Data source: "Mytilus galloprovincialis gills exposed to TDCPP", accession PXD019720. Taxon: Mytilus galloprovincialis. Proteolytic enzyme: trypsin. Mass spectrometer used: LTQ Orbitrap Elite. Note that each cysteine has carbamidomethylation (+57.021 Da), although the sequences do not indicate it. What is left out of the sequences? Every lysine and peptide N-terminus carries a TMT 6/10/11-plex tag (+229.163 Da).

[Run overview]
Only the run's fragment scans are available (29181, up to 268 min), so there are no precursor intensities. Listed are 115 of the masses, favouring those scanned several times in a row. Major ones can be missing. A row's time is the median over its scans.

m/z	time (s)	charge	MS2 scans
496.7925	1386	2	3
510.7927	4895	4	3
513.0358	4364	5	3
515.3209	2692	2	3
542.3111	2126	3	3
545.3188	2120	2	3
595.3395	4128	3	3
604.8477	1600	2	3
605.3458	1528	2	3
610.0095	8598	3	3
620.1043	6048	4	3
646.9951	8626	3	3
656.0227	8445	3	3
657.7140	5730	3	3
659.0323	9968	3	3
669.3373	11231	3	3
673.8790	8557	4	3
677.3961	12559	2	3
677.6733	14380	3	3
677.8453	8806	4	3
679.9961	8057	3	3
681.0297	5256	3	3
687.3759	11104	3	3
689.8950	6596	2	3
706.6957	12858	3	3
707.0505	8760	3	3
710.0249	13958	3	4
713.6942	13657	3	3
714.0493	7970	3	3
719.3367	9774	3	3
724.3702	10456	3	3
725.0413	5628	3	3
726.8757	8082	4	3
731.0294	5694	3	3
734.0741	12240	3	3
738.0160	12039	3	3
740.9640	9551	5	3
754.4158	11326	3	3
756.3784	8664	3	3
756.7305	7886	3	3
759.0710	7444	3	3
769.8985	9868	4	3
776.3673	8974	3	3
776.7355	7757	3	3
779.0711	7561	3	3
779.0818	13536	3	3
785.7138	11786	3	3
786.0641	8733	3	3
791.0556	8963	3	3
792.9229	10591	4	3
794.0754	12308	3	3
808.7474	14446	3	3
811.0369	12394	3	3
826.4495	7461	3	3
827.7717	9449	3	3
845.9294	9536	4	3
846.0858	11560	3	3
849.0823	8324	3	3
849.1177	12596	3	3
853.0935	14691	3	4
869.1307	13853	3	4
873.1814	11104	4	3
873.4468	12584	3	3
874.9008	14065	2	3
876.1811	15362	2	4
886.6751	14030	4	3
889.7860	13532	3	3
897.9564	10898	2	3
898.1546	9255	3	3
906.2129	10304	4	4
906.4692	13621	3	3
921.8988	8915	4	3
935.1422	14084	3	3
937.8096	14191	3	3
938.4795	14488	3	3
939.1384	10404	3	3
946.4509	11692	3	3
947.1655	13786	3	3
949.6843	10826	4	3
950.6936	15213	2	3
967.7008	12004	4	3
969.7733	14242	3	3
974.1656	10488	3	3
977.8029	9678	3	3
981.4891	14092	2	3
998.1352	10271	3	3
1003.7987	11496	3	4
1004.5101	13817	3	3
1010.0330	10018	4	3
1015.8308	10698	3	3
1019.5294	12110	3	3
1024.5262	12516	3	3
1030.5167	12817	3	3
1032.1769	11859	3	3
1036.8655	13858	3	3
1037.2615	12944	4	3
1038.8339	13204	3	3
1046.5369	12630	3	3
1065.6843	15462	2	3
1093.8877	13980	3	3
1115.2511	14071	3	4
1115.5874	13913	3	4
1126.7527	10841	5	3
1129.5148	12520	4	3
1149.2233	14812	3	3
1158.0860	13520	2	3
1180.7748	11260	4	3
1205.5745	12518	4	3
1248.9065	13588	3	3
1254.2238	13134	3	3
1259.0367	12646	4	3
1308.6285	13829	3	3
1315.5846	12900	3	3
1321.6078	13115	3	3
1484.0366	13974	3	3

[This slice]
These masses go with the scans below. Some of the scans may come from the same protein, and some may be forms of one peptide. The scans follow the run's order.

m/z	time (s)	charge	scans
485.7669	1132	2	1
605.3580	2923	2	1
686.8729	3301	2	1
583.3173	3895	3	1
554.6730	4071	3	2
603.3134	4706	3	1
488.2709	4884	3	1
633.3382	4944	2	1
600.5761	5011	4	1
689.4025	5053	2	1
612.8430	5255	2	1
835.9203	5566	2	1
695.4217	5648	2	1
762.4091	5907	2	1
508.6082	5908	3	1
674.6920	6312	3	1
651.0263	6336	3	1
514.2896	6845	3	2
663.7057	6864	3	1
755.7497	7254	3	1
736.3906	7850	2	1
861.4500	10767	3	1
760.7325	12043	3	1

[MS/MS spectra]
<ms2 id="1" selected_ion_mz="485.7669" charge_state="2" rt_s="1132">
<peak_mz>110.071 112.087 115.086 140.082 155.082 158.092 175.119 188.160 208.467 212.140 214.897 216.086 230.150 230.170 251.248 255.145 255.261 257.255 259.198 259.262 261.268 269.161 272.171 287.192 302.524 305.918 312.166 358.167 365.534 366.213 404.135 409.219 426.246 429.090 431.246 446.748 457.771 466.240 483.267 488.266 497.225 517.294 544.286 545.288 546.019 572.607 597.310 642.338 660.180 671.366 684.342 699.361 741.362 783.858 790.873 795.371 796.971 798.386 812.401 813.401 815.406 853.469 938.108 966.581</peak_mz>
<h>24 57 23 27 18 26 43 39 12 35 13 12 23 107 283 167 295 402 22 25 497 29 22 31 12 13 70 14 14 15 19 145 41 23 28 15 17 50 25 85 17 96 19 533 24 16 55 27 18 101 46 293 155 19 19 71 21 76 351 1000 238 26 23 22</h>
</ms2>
Suggested sequence: GSGGGPGPR - 0.99
Assigned peaks:
* 112.087 = imm R-17
* 158.092 = y1-17
* 175.119 = y1
* 230.170 = whole tag
* 255.145 = y2-17
* 259.198 = a1
* 272.171 = y2
* 287.192 = b1
* 312.166 = y3-17
* 409.219 = y4-17
* 426.246 = y4
* 431.246 = b3
* 466.240 = y5-17
* 483.267 = y5
* 488.266 = b4
* 517.294 = a5
* 545.288 = b5
* 597.310 = y7
* 642.338 = b6
* 671.366 = a7
* 684.342 = y8
* 699.361 = b7

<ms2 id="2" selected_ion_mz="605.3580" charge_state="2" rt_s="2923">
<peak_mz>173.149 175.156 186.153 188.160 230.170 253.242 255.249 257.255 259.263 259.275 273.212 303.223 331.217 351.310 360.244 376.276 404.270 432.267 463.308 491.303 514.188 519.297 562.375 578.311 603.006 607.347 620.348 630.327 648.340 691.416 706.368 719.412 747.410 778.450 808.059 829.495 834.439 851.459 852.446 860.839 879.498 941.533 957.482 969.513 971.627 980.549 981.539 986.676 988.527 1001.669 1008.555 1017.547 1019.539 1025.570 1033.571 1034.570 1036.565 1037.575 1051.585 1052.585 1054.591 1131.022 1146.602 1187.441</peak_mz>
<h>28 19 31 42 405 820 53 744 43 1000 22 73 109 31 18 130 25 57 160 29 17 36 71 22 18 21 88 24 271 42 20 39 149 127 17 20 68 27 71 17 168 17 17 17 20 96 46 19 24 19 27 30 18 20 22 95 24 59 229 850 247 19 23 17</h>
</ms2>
Suggested sequence: TTSEVSK - 0.85; else anything else - 0.15
Assigned peaks:
* 230.170 = whole tag
* 303.223 = a1
* 331.217 = b1
* 376.276 = y1
* 404.270 = a2
* 432.267 = b2
* 463.308 = y2
* 491.303 = a3
* 519.297 = b3
* 562.375 = y3
* 620.348 = a4
* 630.327 = b4-18
* 648.340 = b4
* 691.416 = y4
* 719.412 = a5
* 747.410 = b5
* 778.450 = y5
* 834.439 = b6
* 879.498 = y6

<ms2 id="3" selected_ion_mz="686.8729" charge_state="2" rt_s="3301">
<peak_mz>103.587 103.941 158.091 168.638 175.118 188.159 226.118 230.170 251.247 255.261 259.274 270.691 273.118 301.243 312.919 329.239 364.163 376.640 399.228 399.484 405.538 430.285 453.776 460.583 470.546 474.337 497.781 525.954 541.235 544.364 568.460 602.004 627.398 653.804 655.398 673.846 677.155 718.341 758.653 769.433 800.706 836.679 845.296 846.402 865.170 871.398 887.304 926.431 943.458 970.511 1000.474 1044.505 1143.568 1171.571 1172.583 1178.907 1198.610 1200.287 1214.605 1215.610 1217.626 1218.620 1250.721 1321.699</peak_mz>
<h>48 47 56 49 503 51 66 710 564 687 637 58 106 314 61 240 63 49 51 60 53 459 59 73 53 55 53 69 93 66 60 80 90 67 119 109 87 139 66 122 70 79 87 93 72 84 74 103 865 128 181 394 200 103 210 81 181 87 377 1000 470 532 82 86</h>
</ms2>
Suggested sequence: VTPQNSNLDR - 0.99
Assigned peaks:
* 158.091 = y1-17
* 175.118 = y1
* 230.170 = whole tag
* 273.118 = y2-17
* 301.243 = a1
* 329.239 = b1
* 430.285 = b2
* 541.235 = PQNSN internal
* 627.398 = a4
* 655.398 = b4
* 718.341 = y6
* 769.433 = b5
* 846.402 = y7
* 926.431 = y8-17
* 943.458 = y8
* 970.511 = b7
* 1044.505 = y9
* 1198.610 = b9

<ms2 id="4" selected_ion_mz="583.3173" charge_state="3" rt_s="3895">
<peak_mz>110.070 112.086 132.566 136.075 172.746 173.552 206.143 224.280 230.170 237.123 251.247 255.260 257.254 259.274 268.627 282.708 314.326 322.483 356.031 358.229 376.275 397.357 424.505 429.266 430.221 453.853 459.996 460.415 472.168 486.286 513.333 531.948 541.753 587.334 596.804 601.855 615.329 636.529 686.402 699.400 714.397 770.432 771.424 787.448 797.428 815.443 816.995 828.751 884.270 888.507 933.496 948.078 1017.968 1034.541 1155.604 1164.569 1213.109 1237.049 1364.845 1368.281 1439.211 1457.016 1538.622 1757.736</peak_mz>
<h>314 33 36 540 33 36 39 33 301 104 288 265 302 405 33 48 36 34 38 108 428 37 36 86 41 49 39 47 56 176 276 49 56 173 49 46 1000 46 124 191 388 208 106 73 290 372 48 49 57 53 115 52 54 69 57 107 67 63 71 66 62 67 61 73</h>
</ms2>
Suggested sequence: QAGEVTYADAHK - 0.99
Assigned peaks:
* 110.070 = imm H
* 136.075 = imm Y
* 230.170 = whole tag
* 358.229 = b1
* 376.275 = y1
* 429.266 = b2
* 486.286 = b3
* 513.333 = y2
* 587.334 = a4
* 615.329 = b4
* 686.402 = a5
* 699.400 = y4
* 714.397 = b5
* 770.432 = y5
* 787.448 = a6
* 797.428 = b6-18
* 815.443 = b6
* 933.496 = y6
* 1034.541 = y7
* 1164.569 = b9

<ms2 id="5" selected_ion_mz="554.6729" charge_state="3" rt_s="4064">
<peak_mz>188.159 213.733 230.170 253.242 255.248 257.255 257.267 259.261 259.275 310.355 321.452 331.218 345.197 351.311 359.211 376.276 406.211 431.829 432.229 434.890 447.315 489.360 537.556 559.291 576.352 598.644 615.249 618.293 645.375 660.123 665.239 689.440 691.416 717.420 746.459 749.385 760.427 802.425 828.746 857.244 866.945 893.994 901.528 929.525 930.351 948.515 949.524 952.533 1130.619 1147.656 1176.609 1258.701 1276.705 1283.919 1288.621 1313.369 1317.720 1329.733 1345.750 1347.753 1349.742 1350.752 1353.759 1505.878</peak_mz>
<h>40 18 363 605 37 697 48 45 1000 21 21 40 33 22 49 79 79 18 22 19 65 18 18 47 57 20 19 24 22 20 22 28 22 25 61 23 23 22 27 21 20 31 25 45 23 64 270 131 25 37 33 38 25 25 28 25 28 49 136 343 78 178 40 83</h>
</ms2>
Suggested sequence: EAEKGLEAK - 0.90
Assigned peaks:
* 230.170 = whole tag
* 331.218 = a1
* 359.211 = b1
* 376.276 = y1
* 447.315 = y2
* 559.291 = b3
* 576.352 = y3
* 689.440 = y4
* 746.459 = y5

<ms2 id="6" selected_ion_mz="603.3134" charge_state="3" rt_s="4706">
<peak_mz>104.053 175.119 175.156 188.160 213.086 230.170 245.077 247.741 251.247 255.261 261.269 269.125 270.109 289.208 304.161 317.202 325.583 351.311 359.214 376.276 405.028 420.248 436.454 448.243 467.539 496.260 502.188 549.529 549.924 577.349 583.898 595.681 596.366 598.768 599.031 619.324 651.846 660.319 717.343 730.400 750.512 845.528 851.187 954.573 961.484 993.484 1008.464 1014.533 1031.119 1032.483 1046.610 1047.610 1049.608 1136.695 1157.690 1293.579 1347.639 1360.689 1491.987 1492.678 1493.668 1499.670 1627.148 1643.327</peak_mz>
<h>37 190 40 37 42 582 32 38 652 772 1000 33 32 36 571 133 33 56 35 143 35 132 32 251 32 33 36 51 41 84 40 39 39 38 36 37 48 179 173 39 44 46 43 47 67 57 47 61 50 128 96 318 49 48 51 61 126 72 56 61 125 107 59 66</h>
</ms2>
Suggested sequence: SMPDGISDKDER - 0.99
Assigned peaks:
* 104.053 = imm M
* 175.119 = y1
* 230.170 = whole tag
* 270.109 = PDG internal
* 289.208 = a1
* 304.161 = y2
* 317.202 = b1
* 420.248 = a2
* 448.243 = b2
* 660.319 = b4
* 717.343 = b5
* 961.484 = y6-17
* 1032.483 = b8
* 1360.689 = y10

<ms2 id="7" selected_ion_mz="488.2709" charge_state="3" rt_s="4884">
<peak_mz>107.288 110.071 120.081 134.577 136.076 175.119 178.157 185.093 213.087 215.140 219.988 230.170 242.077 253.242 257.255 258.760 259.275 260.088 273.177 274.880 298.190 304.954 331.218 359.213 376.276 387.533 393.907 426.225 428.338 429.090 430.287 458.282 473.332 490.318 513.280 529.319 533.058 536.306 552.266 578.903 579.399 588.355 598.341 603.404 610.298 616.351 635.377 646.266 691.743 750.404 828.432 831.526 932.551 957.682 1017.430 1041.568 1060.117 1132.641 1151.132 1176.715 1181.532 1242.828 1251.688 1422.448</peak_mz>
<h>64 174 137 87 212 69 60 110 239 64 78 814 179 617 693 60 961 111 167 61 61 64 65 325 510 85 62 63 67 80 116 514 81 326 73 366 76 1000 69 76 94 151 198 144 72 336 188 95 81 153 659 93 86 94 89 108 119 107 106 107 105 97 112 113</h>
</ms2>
Suggested sequence: EVASPDVCK - 0.99
Assigned peaks:
* 230.170 = whole tag
* 331.218 = a1
* 359.213 = b1
* 376.276 = y1
* 430.287 = a2
* 458.282 = b2
* 529.319 = b3
* 536.306 = y2
* 588.355 = a4
* 598.341 = b4-18
* 616.351 = b4
* 635.377 = y3
* 750.404 = y4
* 828.432 = b6

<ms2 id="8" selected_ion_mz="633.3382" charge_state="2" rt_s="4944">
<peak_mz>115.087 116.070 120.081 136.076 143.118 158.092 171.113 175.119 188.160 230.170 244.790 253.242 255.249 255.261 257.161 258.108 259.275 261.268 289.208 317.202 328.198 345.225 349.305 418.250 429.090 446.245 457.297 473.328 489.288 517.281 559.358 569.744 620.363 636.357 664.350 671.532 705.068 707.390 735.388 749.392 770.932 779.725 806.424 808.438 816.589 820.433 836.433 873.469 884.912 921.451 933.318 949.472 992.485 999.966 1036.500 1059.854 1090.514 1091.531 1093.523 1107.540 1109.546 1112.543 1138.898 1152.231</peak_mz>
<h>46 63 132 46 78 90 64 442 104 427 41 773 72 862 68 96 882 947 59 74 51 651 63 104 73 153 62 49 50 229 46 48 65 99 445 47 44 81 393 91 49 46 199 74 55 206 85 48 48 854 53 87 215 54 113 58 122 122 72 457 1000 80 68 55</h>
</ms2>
Suggested sequence: SEAFAADAVR - 0.99
Assigned peaks:
* 120.081 = imm F
* 158.092 = y1-17
* 175.119 = y1
* 230.170 = whole tag
* 257.161 = y2-17
* 258.108 = AAD internal
* 289.208 = a1
* 317.202 = b1
* 328.198 = y3-17
* 345.225 = y3
* 418.250 = a2
* 446.245 = b2
* 489.288 = a3
* 517.281 = b3
* 636.357 = a4
* 664.350 = b4
* 707.390 = a5
* 735.388 = b5
* 749.392 = y7
* 806.424 = b6
* 820.433 = y8
* 921.451 = b7
* 949.472 = y9
* 992.485 = b8

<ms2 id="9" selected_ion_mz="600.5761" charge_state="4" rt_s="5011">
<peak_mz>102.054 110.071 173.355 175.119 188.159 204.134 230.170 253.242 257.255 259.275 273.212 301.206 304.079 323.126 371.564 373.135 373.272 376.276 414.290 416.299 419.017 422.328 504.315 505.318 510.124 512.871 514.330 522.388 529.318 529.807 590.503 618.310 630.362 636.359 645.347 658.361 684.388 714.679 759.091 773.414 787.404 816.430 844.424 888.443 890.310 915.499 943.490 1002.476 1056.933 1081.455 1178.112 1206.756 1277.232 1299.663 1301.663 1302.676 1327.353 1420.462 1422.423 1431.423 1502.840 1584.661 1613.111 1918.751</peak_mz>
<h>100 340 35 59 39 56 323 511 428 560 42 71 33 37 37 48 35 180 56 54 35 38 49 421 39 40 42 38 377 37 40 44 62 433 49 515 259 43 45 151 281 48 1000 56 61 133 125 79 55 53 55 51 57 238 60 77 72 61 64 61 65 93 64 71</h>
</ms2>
Suggested sequence: ALDEEGVPKNDHMEK - 0.99
Assigned peaks:
* 102.054 = imm E
* 110.071 = imm H
* 230.170 = whole tag
* 273.212 = a1
* 301.206 = b1
* 376.276 = y1
* 414.290 = b2
* 505.318 = y2
* 529.318 = b3
* 630.362 = a4
* 636.359 = y3
* 658.361 = b4
* 684.388 = PKND internal
* 773.414 = y4
* 787.404 = b5
* 816.430 = a6
* 844.424 = b6
* 888.443 = y5
* 915.499 = a7
* 943.490 = b7
* 1002.476 = y6

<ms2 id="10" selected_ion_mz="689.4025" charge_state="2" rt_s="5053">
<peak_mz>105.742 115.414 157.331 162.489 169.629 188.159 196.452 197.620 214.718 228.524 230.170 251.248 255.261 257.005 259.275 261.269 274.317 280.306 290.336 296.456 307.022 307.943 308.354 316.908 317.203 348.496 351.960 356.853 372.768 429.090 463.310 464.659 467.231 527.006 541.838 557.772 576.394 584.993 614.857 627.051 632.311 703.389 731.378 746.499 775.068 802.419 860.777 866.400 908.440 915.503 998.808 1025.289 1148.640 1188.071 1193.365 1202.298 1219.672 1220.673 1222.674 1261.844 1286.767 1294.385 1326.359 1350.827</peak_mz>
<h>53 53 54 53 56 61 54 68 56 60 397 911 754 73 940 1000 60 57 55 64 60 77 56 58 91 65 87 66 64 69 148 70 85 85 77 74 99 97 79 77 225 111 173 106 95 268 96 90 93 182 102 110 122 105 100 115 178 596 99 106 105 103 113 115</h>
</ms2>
Suggested sequence: SGEEVALSK - 0.90
Assigned peaks:
* 230.170 = whole tag
* 317.203 = b1
* 463.310 = y2
* 576.394 = y3
* 632.311 = b4
* 703.389 = a5
* 731.378 = b5
* 746.499 = y5
* 802.419 = b6
* 915.503 = b7

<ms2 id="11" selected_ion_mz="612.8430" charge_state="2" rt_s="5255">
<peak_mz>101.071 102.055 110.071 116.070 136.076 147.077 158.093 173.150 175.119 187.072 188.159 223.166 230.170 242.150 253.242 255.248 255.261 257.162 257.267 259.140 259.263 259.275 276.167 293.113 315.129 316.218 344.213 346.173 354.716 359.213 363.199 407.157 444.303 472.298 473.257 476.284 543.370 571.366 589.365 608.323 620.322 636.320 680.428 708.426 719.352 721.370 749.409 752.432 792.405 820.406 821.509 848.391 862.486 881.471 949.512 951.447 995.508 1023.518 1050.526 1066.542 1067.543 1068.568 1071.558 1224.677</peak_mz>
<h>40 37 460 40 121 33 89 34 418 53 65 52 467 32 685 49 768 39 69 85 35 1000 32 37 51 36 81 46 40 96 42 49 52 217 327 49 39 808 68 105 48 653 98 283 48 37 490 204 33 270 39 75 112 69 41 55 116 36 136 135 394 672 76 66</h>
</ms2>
Suggested sequence: NEYILSTR - 0.99
Assigned peaks:
* 102.055 = imm E
* 136.076 = imm Y
* 158.093 = y1-17
* 175.119 = y1
* 230.170 = whole tag
* 259.140 = y2-17
* 276.167 = y2
* 316.218 = a1
* 344.213 = b1
* 346.173 = y3-17
* 363.199 = y3
* 473.257 = b2
* 476.284 = y4
* 589.365 = y5
* 608.323 = a3
* 636.320 = b3
* 749.409 = b4
* 752.432 = y6
* 862.486 = b5
* 881.471 = y7
* 949.512 = b6
* 1224.677 = precursor
Probable second peptide in the scan: FENEAMVR, charge 2, m/z 612.82; its peaks: b3 620.322, y6 719.352, b5 820.406, y7 848.391, b6 951.447

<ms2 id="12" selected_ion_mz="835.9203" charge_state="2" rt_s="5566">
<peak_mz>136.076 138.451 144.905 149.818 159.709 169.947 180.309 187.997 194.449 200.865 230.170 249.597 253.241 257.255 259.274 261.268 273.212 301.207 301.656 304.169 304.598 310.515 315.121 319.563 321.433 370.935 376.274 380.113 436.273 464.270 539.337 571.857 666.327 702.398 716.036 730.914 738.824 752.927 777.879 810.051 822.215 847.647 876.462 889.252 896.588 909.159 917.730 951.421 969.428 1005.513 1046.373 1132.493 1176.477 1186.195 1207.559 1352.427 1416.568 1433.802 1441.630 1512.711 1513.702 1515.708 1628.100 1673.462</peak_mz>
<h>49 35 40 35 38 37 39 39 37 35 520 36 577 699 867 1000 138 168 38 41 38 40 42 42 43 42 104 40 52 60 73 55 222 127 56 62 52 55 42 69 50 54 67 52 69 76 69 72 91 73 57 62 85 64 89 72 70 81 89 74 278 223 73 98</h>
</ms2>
Suggested sequence: AYSDESSYYK - 0.99
Assigned peaks:
* 136.076 = imm Y
* 230.170 = whole tag
* 273.212 = a1
* 301.207 = b1
* 376.274 = y1
* 436.273 = a2
* 464.270 = b2
* 539.337 = y2
* 666.327 = b4
* 702.398 = y3
* 876.462 = y5
* 951.421 = b7-18
* 969.428 = b7
* 1005.513 = y6
* 1132.493 = b8
* 1207.559 = y8

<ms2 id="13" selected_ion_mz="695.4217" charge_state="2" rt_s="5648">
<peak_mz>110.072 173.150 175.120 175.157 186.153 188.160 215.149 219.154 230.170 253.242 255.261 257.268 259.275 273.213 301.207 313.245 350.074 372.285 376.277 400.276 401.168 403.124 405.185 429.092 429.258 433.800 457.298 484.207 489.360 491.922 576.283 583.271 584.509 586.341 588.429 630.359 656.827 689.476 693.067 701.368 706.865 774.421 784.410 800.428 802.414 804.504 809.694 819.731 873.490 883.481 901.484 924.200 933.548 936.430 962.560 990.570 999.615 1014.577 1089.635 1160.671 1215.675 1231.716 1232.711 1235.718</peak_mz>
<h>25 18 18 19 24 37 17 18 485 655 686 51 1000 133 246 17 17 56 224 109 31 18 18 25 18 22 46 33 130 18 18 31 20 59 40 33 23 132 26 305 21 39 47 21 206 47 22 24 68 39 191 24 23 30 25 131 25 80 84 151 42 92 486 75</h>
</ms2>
Suggested sequence: AVGEDTVIK - 0.99
Assigned peaks:
* 230.170 = whole tag
* 273.213 = a1
* 301.207 = b1
* 372.285 = a2
* 376.277 = y1
* 400.276 = b2
* 401.168 = VGED internal
* 457.298 = b3
* 489.360 = y2
* 586.341 = b4
* 588.429 = y3
* 689.476 = y4
* 701.368 = b5
* 774.421 = a6
* 784.410 = b6-18
* 802.414 = b6
* 804.504 = y5
* 873.490 = a7
* 883.481 = b7-18
* 901.484 = b7
* 933.548 = y6
* 990.570 = y7
* 1014.577 = b8
* 1089.635 = y8

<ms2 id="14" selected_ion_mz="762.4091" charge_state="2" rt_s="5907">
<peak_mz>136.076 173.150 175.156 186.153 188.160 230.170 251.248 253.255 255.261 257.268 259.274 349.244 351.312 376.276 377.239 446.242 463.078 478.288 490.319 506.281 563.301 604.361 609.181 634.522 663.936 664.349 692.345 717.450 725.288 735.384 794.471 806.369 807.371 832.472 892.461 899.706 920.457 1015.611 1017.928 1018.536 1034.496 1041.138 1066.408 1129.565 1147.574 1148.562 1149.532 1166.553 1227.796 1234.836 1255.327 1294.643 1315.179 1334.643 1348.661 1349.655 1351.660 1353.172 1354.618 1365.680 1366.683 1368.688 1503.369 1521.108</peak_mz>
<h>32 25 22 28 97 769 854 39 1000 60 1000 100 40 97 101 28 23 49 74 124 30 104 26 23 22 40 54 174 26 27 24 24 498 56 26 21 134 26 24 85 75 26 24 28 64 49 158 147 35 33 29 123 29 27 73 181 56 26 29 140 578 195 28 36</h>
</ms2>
Suggested sequence: FEGEDLNNK - 0.99
Assigned peaks:
* 230.170 = whole tag
* 349.244 = a1
* 376.276 = y1
* 377.239 = b1
* 478.288 = a2
* 490.319 = y2
* 506.281 = b2
* 563.301 = b3
* 604.361 = y3
* 664.349 = a4
* 692.345 = b4
* 717.450 = y4
* 807.371 = b5
* 832.472 = y5
* 892.461 = a6
* 920.457 = b6
* 1018.536 = y7
* 1034.496 = b7
* 1129.565 = y8-18
* 1147.574 = y8

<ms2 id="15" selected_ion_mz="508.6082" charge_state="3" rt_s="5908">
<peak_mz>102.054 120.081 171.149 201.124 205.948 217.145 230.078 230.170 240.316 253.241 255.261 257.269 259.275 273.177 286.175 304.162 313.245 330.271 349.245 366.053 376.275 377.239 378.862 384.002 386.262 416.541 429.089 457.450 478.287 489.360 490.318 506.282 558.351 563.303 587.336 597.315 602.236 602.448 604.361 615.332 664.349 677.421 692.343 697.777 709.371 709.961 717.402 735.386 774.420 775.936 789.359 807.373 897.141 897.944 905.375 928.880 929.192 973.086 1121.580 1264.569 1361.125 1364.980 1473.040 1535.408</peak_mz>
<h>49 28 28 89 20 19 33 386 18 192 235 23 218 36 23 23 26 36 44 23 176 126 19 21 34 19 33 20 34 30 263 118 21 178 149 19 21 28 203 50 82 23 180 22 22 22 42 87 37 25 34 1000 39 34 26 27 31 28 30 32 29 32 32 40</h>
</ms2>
The same neutral mass as scan 14, in a different charge state and at about the same time. The peaks in common include that scan's b1, b2, b3, b4, b5, y1, y2 and y3.
Suggested sequence: FEGEDLNNK - 0.99
Assigned peaks:
* 102.054 = imm E
* 120.081 = imm F
* 230.170 = whole tag
* 349.245 = a1
* 376.275 = y1
* 377.239 = b1
* 478.287 = a2
* 490.318 = y2
* 506.282 = b2
* 563.303 = b3
* 587.336 = y3-17
* 604.361 = y3
* 664.349 = a4
* 692.343 = b4
* 789.359 = b5-18
* 807.373 = b5

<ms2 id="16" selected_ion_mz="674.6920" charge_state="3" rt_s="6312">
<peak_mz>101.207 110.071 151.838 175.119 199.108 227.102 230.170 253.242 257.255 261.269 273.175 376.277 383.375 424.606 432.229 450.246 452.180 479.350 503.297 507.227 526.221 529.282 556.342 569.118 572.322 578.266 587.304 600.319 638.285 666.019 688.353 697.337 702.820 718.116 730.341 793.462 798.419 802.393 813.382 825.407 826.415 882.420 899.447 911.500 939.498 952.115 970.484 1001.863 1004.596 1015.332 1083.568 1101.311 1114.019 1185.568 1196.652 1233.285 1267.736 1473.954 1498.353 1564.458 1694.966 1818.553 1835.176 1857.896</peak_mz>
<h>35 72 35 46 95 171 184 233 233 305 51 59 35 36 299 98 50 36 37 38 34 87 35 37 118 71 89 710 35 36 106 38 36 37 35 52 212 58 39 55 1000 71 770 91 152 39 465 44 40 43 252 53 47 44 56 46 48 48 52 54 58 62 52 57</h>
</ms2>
Suggested sequence: SDPAPEIIAPNTHGAFR - 0.99
Assigned peaks:
* 110.071 = imm H
* 175.119 = y1
* 199.108 = PE-28 internal
* 227.102 = PE internal
* 230.170 = whole tag
* 432.229 = b2
* 450.246 = y4
* 507.227 = PNTHG internal
* 529.282 = b3
* 572.322 = a4
* 578.266 = PNTHGA internal
* 587.304 = y5
* 600.319 = b4
* 688.353 = y6
* 798.419 = a6
* 802.393 = y7
* 826.415 = b6
* 882.420 = y8-17
* 899.447 = y8
* 911.500 = a7
* 939.498 = b7
* 970.484 = y9
* 1083.568 = y10
* 1196.652 = y11

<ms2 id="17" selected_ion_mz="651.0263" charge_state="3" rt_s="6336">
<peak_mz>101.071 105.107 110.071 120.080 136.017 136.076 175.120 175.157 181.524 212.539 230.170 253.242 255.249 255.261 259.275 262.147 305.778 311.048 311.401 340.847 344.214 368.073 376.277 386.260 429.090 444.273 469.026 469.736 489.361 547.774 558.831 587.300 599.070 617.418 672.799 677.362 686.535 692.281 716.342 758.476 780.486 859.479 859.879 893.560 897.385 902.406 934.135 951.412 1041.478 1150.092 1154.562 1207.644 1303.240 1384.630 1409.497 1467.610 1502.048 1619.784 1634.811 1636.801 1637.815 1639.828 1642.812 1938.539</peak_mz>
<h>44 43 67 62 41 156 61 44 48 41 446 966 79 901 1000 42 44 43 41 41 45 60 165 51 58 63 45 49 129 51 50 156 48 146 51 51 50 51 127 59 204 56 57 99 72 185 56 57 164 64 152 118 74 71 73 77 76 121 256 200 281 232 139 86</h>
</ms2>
Suggested sequence: NQDEADRLYQLK - 0.99
Assigned peaks:
* 101.071 = imm Q
* 136.076 = imm Y
* 230.170 = whole tag
* 344.214 = b1
* 376.277 = y1
* 444.273 = a2
* 489.361 = y2
* 587.300 = b3
* 617.418 = y3
* 716.342 = b4
* 780.486 = y4
* 893.560 = y5
* 902.406 = b6
* 1041.478 = b7-17
* 1154.562 = b8-17

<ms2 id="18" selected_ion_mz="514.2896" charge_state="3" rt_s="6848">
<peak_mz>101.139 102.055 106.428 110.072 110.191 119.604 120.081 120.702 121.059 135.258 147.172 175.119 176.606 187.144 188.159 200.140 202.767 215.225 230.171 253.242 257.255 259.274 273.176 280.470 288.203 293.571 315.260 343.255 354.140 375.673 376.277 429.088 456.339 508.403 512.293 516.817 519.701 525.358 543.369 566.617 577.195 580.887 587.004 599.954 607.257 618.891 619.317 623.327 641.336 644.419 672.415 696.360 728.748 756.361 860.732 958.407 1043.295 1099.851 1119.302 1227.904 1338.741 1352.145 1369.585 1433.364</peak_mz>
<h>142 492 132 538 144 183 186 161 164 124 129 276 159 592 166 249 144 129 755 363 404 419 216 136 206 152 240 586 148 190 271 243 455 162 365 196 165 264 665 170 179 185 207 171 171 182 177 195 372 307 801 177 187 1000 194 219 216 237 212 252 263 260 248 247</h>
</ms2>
Suggested sequence: ILSEIDESHIR - 0.99
Assigned peaks:
* 102.055 = imm E
* 110.072 = imm H
* 175.119 = y1
* 230.171 = whole tag
* 288.203 = y2
* 315.260 = a1
* 343.255 = b1
* 354.140 = ESH internal
* 456.339 = b2
* 512.293 = y4
* 525.358 = b3-18
* 543.369 = b3
* 623.327 = y5-18
* 641.336 = y5
* 644.419 = a4
* 672.415 = b4
* 756.361 = y6

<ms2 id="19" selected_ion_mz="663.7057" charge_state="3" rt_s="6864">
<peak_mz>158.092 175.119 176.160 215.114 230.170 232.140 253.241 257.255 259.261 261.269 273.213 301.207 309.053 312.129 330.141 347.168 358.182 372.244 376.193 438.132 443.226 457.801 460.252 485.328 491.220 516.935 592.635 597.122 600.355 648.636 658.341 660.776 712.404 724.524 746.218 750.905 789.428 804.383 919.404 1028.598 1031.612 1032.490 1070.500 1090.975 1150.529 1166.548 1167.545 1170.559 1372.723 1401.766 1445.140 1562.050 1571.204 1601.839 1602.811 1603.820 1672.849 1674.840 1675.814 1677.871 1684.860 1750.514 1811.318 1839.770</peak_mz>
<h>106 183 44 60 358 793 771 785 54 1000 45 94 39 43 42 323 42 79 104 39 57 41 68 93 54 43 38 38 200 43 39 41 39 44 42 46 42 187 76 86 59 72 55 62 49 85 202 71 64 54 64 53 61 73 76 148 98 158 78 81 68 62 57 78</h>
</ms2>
Suggested sequence: AALDKLDNTEIN[+0.9840]GR - 0.99
Assigned peaks:
* 158.092 = y1-17
* 175.119 = y1
* 215.114 = y2-17
* 230.170 = whole tag
* 232.140 = y2
* 273.213 = a1
* 301.207 = b1
* 330.141 = y3-17
* 347.168 = y3
* 372.244 = b2
* 443.226 = y4-17
* 460.252 = y4
* 485.328 = b3
* 600.355 = b4
* 804.383 = y7
* 919.404 = y8
* 1032.490 = y9
* 1372.723 = y10-17

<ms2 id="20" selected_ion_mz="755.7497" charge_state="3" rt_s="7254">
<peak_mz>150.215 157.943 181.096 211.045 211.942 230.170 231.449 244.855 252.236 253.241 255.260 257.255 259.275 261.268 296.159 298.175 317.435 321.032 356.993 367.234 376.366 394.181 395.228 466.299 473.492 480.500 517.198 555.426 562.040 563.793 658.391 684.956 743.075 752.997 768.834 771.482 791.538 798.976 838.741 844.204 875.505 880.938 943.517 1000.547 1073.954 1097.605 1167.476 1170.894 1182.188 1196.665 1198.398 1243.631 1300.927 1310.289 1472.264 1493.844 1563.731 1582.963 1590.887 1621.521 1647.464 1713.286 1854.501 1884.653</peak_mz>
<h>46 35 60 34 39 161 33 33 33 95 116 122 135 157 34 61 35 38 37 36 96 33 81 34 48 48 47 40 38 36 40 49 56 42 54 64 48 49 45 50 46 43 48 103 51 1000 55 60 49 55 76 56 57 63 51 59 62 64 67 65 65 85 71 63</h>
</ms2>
Suggested sequence: unknown

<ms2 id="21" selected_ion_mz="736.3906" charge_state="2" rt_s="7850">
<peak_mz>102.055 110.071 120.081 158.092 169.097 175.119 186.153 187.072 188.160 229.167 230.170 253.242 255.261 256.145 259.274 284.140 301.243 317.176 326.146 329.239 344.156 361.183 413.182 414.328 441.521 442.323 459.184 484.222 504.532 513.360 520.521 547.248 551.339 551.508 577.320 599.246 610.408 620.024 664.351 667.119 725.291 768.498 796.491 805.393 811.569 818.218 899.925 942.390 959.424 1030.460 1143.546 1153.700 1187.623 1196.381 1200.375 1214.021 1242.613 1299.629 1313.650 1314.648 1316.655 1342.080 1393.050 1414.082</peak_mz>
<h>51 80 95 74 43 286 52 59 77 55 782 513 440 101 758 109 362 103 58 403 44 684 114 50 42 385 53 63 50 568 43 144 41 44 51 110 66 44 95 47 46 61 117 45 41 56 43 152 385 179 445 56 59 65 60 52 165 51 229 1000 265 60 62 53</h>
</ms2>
Suggested sequence: VLAPWEADGER - 0.99
Assigned peaks:
* 102.055 = imm E
* 158.092 = y1-17
* 169.097 = AP internal
* 175.119 = y1
* 187.072 = AD internal
* 230.170 = whole tag
* 256.145 = PW-28 internal
* 284.140 = PW internal
* 301.243 = a1
* 329.239 = b1
* 344.156 = y3-17
* 361.183 = y3
* 413.182 = PWE internal
* 414.328 = a2
* 442.323 = b2
* 459.184 = y4-17
* 484.222 = APWE internal
* 513.360 = b3
* 547.248 = y5
* 599.246 = PWEAD internal
* 610.408 = b4
* 768.498 = a5
* 796.491 = b5
* 942.390 = y8-17
* 959.424 = y8
* 1030.460 = y9
* 1143.546 = y10

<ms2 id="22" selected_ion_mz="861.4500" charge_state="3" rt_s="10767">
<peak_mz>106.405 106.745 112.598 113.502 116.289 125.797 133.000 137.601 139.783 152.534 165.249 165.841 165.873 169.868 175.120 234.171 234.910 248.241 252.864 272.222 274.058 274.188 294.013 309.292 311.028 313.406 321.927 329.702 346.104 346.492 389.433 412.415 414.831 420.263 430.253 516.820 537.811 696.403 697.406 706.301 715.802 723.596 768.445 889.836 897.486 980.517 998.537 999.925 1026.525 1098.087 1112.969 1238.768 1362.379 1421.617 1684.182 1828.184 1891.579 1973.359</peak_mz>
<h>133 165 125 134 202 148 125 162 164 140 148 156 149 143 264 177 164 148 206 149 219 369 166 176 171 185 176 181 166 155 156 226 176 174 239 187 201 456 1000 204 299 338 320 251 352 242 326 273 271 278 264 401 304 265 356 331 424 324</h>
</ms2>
Suggested sequence: EAPGLAETVSDSNILCPLPDVR - 0.90
Assigned peaks:
* 175.120 = y1
* 274.188 = y2
* 430.253 = b2
* 696.403 = y6
* 697.406 = b5
* 768.445 = b6
* 897.486 = b7
* 980.517 = b8-18
* 998.537 = b8

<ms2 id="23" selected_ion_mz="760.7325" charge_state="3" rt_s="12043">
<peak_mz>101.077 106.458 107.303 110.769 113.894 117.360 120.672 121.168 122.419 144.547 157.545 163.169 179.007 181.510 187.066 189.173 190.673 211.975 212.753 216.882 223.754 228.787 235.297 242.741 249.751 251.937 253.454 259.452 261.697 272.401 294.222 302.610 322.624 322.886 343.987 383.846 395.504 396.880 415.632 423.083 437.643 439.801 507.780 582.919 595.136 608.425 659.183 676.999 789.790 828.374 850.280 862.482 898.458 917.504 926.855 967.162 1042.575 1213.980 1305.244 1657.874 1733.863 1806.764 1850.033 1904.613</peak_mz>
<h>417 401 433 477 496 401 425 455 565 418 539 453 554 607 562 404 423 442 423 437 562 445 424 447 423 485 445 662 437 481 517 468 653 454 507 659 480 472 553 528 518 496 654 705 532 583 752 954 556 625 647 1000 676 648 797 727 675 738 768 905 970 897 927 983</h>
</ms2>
Suggested sequence: unknown

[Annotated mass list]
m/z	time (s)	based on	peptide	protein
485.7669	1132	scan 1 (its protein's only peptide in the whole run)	GSGGGPGPR	Uncharacterized protein (A0A8B6FME8) (rests on one peptide)
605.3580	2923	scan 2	TTSEVSK	Flotillin (A0A8B6BIE8)
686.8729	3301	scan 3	VTPQNSNLDR	B box-type domain-containing protein (A0A8B6GPE8)
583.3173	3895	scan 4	QAGEVTYADAHK	Splicing factor, arginine/serine-rich 4/5/6 (A0A8B6FSC3)
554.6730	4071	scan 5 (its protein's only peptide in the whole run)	EAEKGLEAK	Selenoprotein W-related protein (A0A8B6EGA8) (rests on one peptide)
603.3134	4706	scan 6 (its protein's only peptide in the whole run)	SMPDGISDKDER	CAP-Gly domain-containing protein (A0A8B6E8G8) (rests on one peptide)
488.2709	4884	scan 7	EVASPDVCK	Flotillin (A0A8B6BIE8)
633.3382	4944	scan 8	SEAFAADAVR	RIB43A-like with coiled-coils protein 2 (A0A8B6FBZ7)
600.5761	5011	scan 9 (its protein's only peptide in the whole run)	ALDEEGVPKNDHMEK	NADPH-dependent FMN reductase-like domain-containing protein (A0A8B6DJF1) (rests on one peptide)
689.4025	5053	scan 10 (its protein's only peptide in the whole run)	SGEEVALSK	Tetratricopeptide repeat protein 29 (A0A8B6CZ75) (rests on one peptide)
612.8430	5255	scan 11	NEYILSTR	Creatine kinase (A0A8B6CKS3)
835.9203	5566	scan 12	AYSDESSYYK	Tyrosine-protein kinase (A0A8B6DJV8)
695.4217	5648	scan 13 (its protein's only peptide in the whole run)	AVGEDTVIK	Uncharacterized protein (A0A8B6ETQ0) (rests on one peptide)
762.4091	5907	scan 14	FEGEDLNNK	RIB43A-like with coiled-coils protein 2 (A0A8B6FBZ7)
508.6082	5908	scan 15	FEGEDLNNK	RIB43A-like with coiled-coils protein 2 (A0A8B6FBZ7)
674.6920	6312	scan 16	SDPAPEIIAPNTHGAFR	VWFA domain-containing protein (A0A8B6FVB6)
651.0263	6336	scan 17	NQDEADRLYQLK	RIB43A-like with coiled-coils protein 2 (A0A8B6FBZ7)
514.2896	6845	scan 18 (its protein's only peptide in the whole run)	ILSEIDESHIR	Maestro heat-like repeat-containing protein family member 1 (A0A8B6GHN6) (rests on one peptide)
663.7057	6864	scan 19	AALDKLDNTEIN[+0.9840]GR	Splicing factor, arginine/serine-rich 4/5/6 (A0A8B6FSC3)
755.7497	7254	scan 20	unlabelled	-
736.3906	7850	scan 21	VLAPWEADGER	VWFA domain-containing protein (A0A8B6FVB6)
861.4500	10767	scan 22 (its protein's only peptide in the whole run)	EAPGLAETVSDSNILCPLPDVR	VWFA domain-containing protein (A0A8B6HQZ2) (rests on one peptide)
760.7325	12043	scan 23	unlabelled	-

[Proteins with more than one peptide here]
- Scans 2 and 7: 2 peptides of Flotillin (MGAL_10B054607, A0A8B6BIE8). These scans cover residues 137-145 and 390-396 of its 425 residues.
- Scans 4 and 19: 2 peptides of Splicing factor, arginine/serine-rich 4/5/6 (MGAL_10B087037, A0A8B6FSC3). These scans cover residues 180-191 and 209-222 of its 305 residues.
- Scans 8, 14, 15 and 17: 3 peptides of RIB43A-like with coiled-coils protein 2 (MGAL_10B031858, A0A8B6FBZ7). These scans cover residues 63-72, 142-150 and 177-188 of its 379 residues.
- Scans 16 and 21: 2 peptides of VWFA domain-containing protein (MGAL_10B079265, A0A8B6FVB6). These scans cover residues 381-391 and 788-804 of its 1072 residues.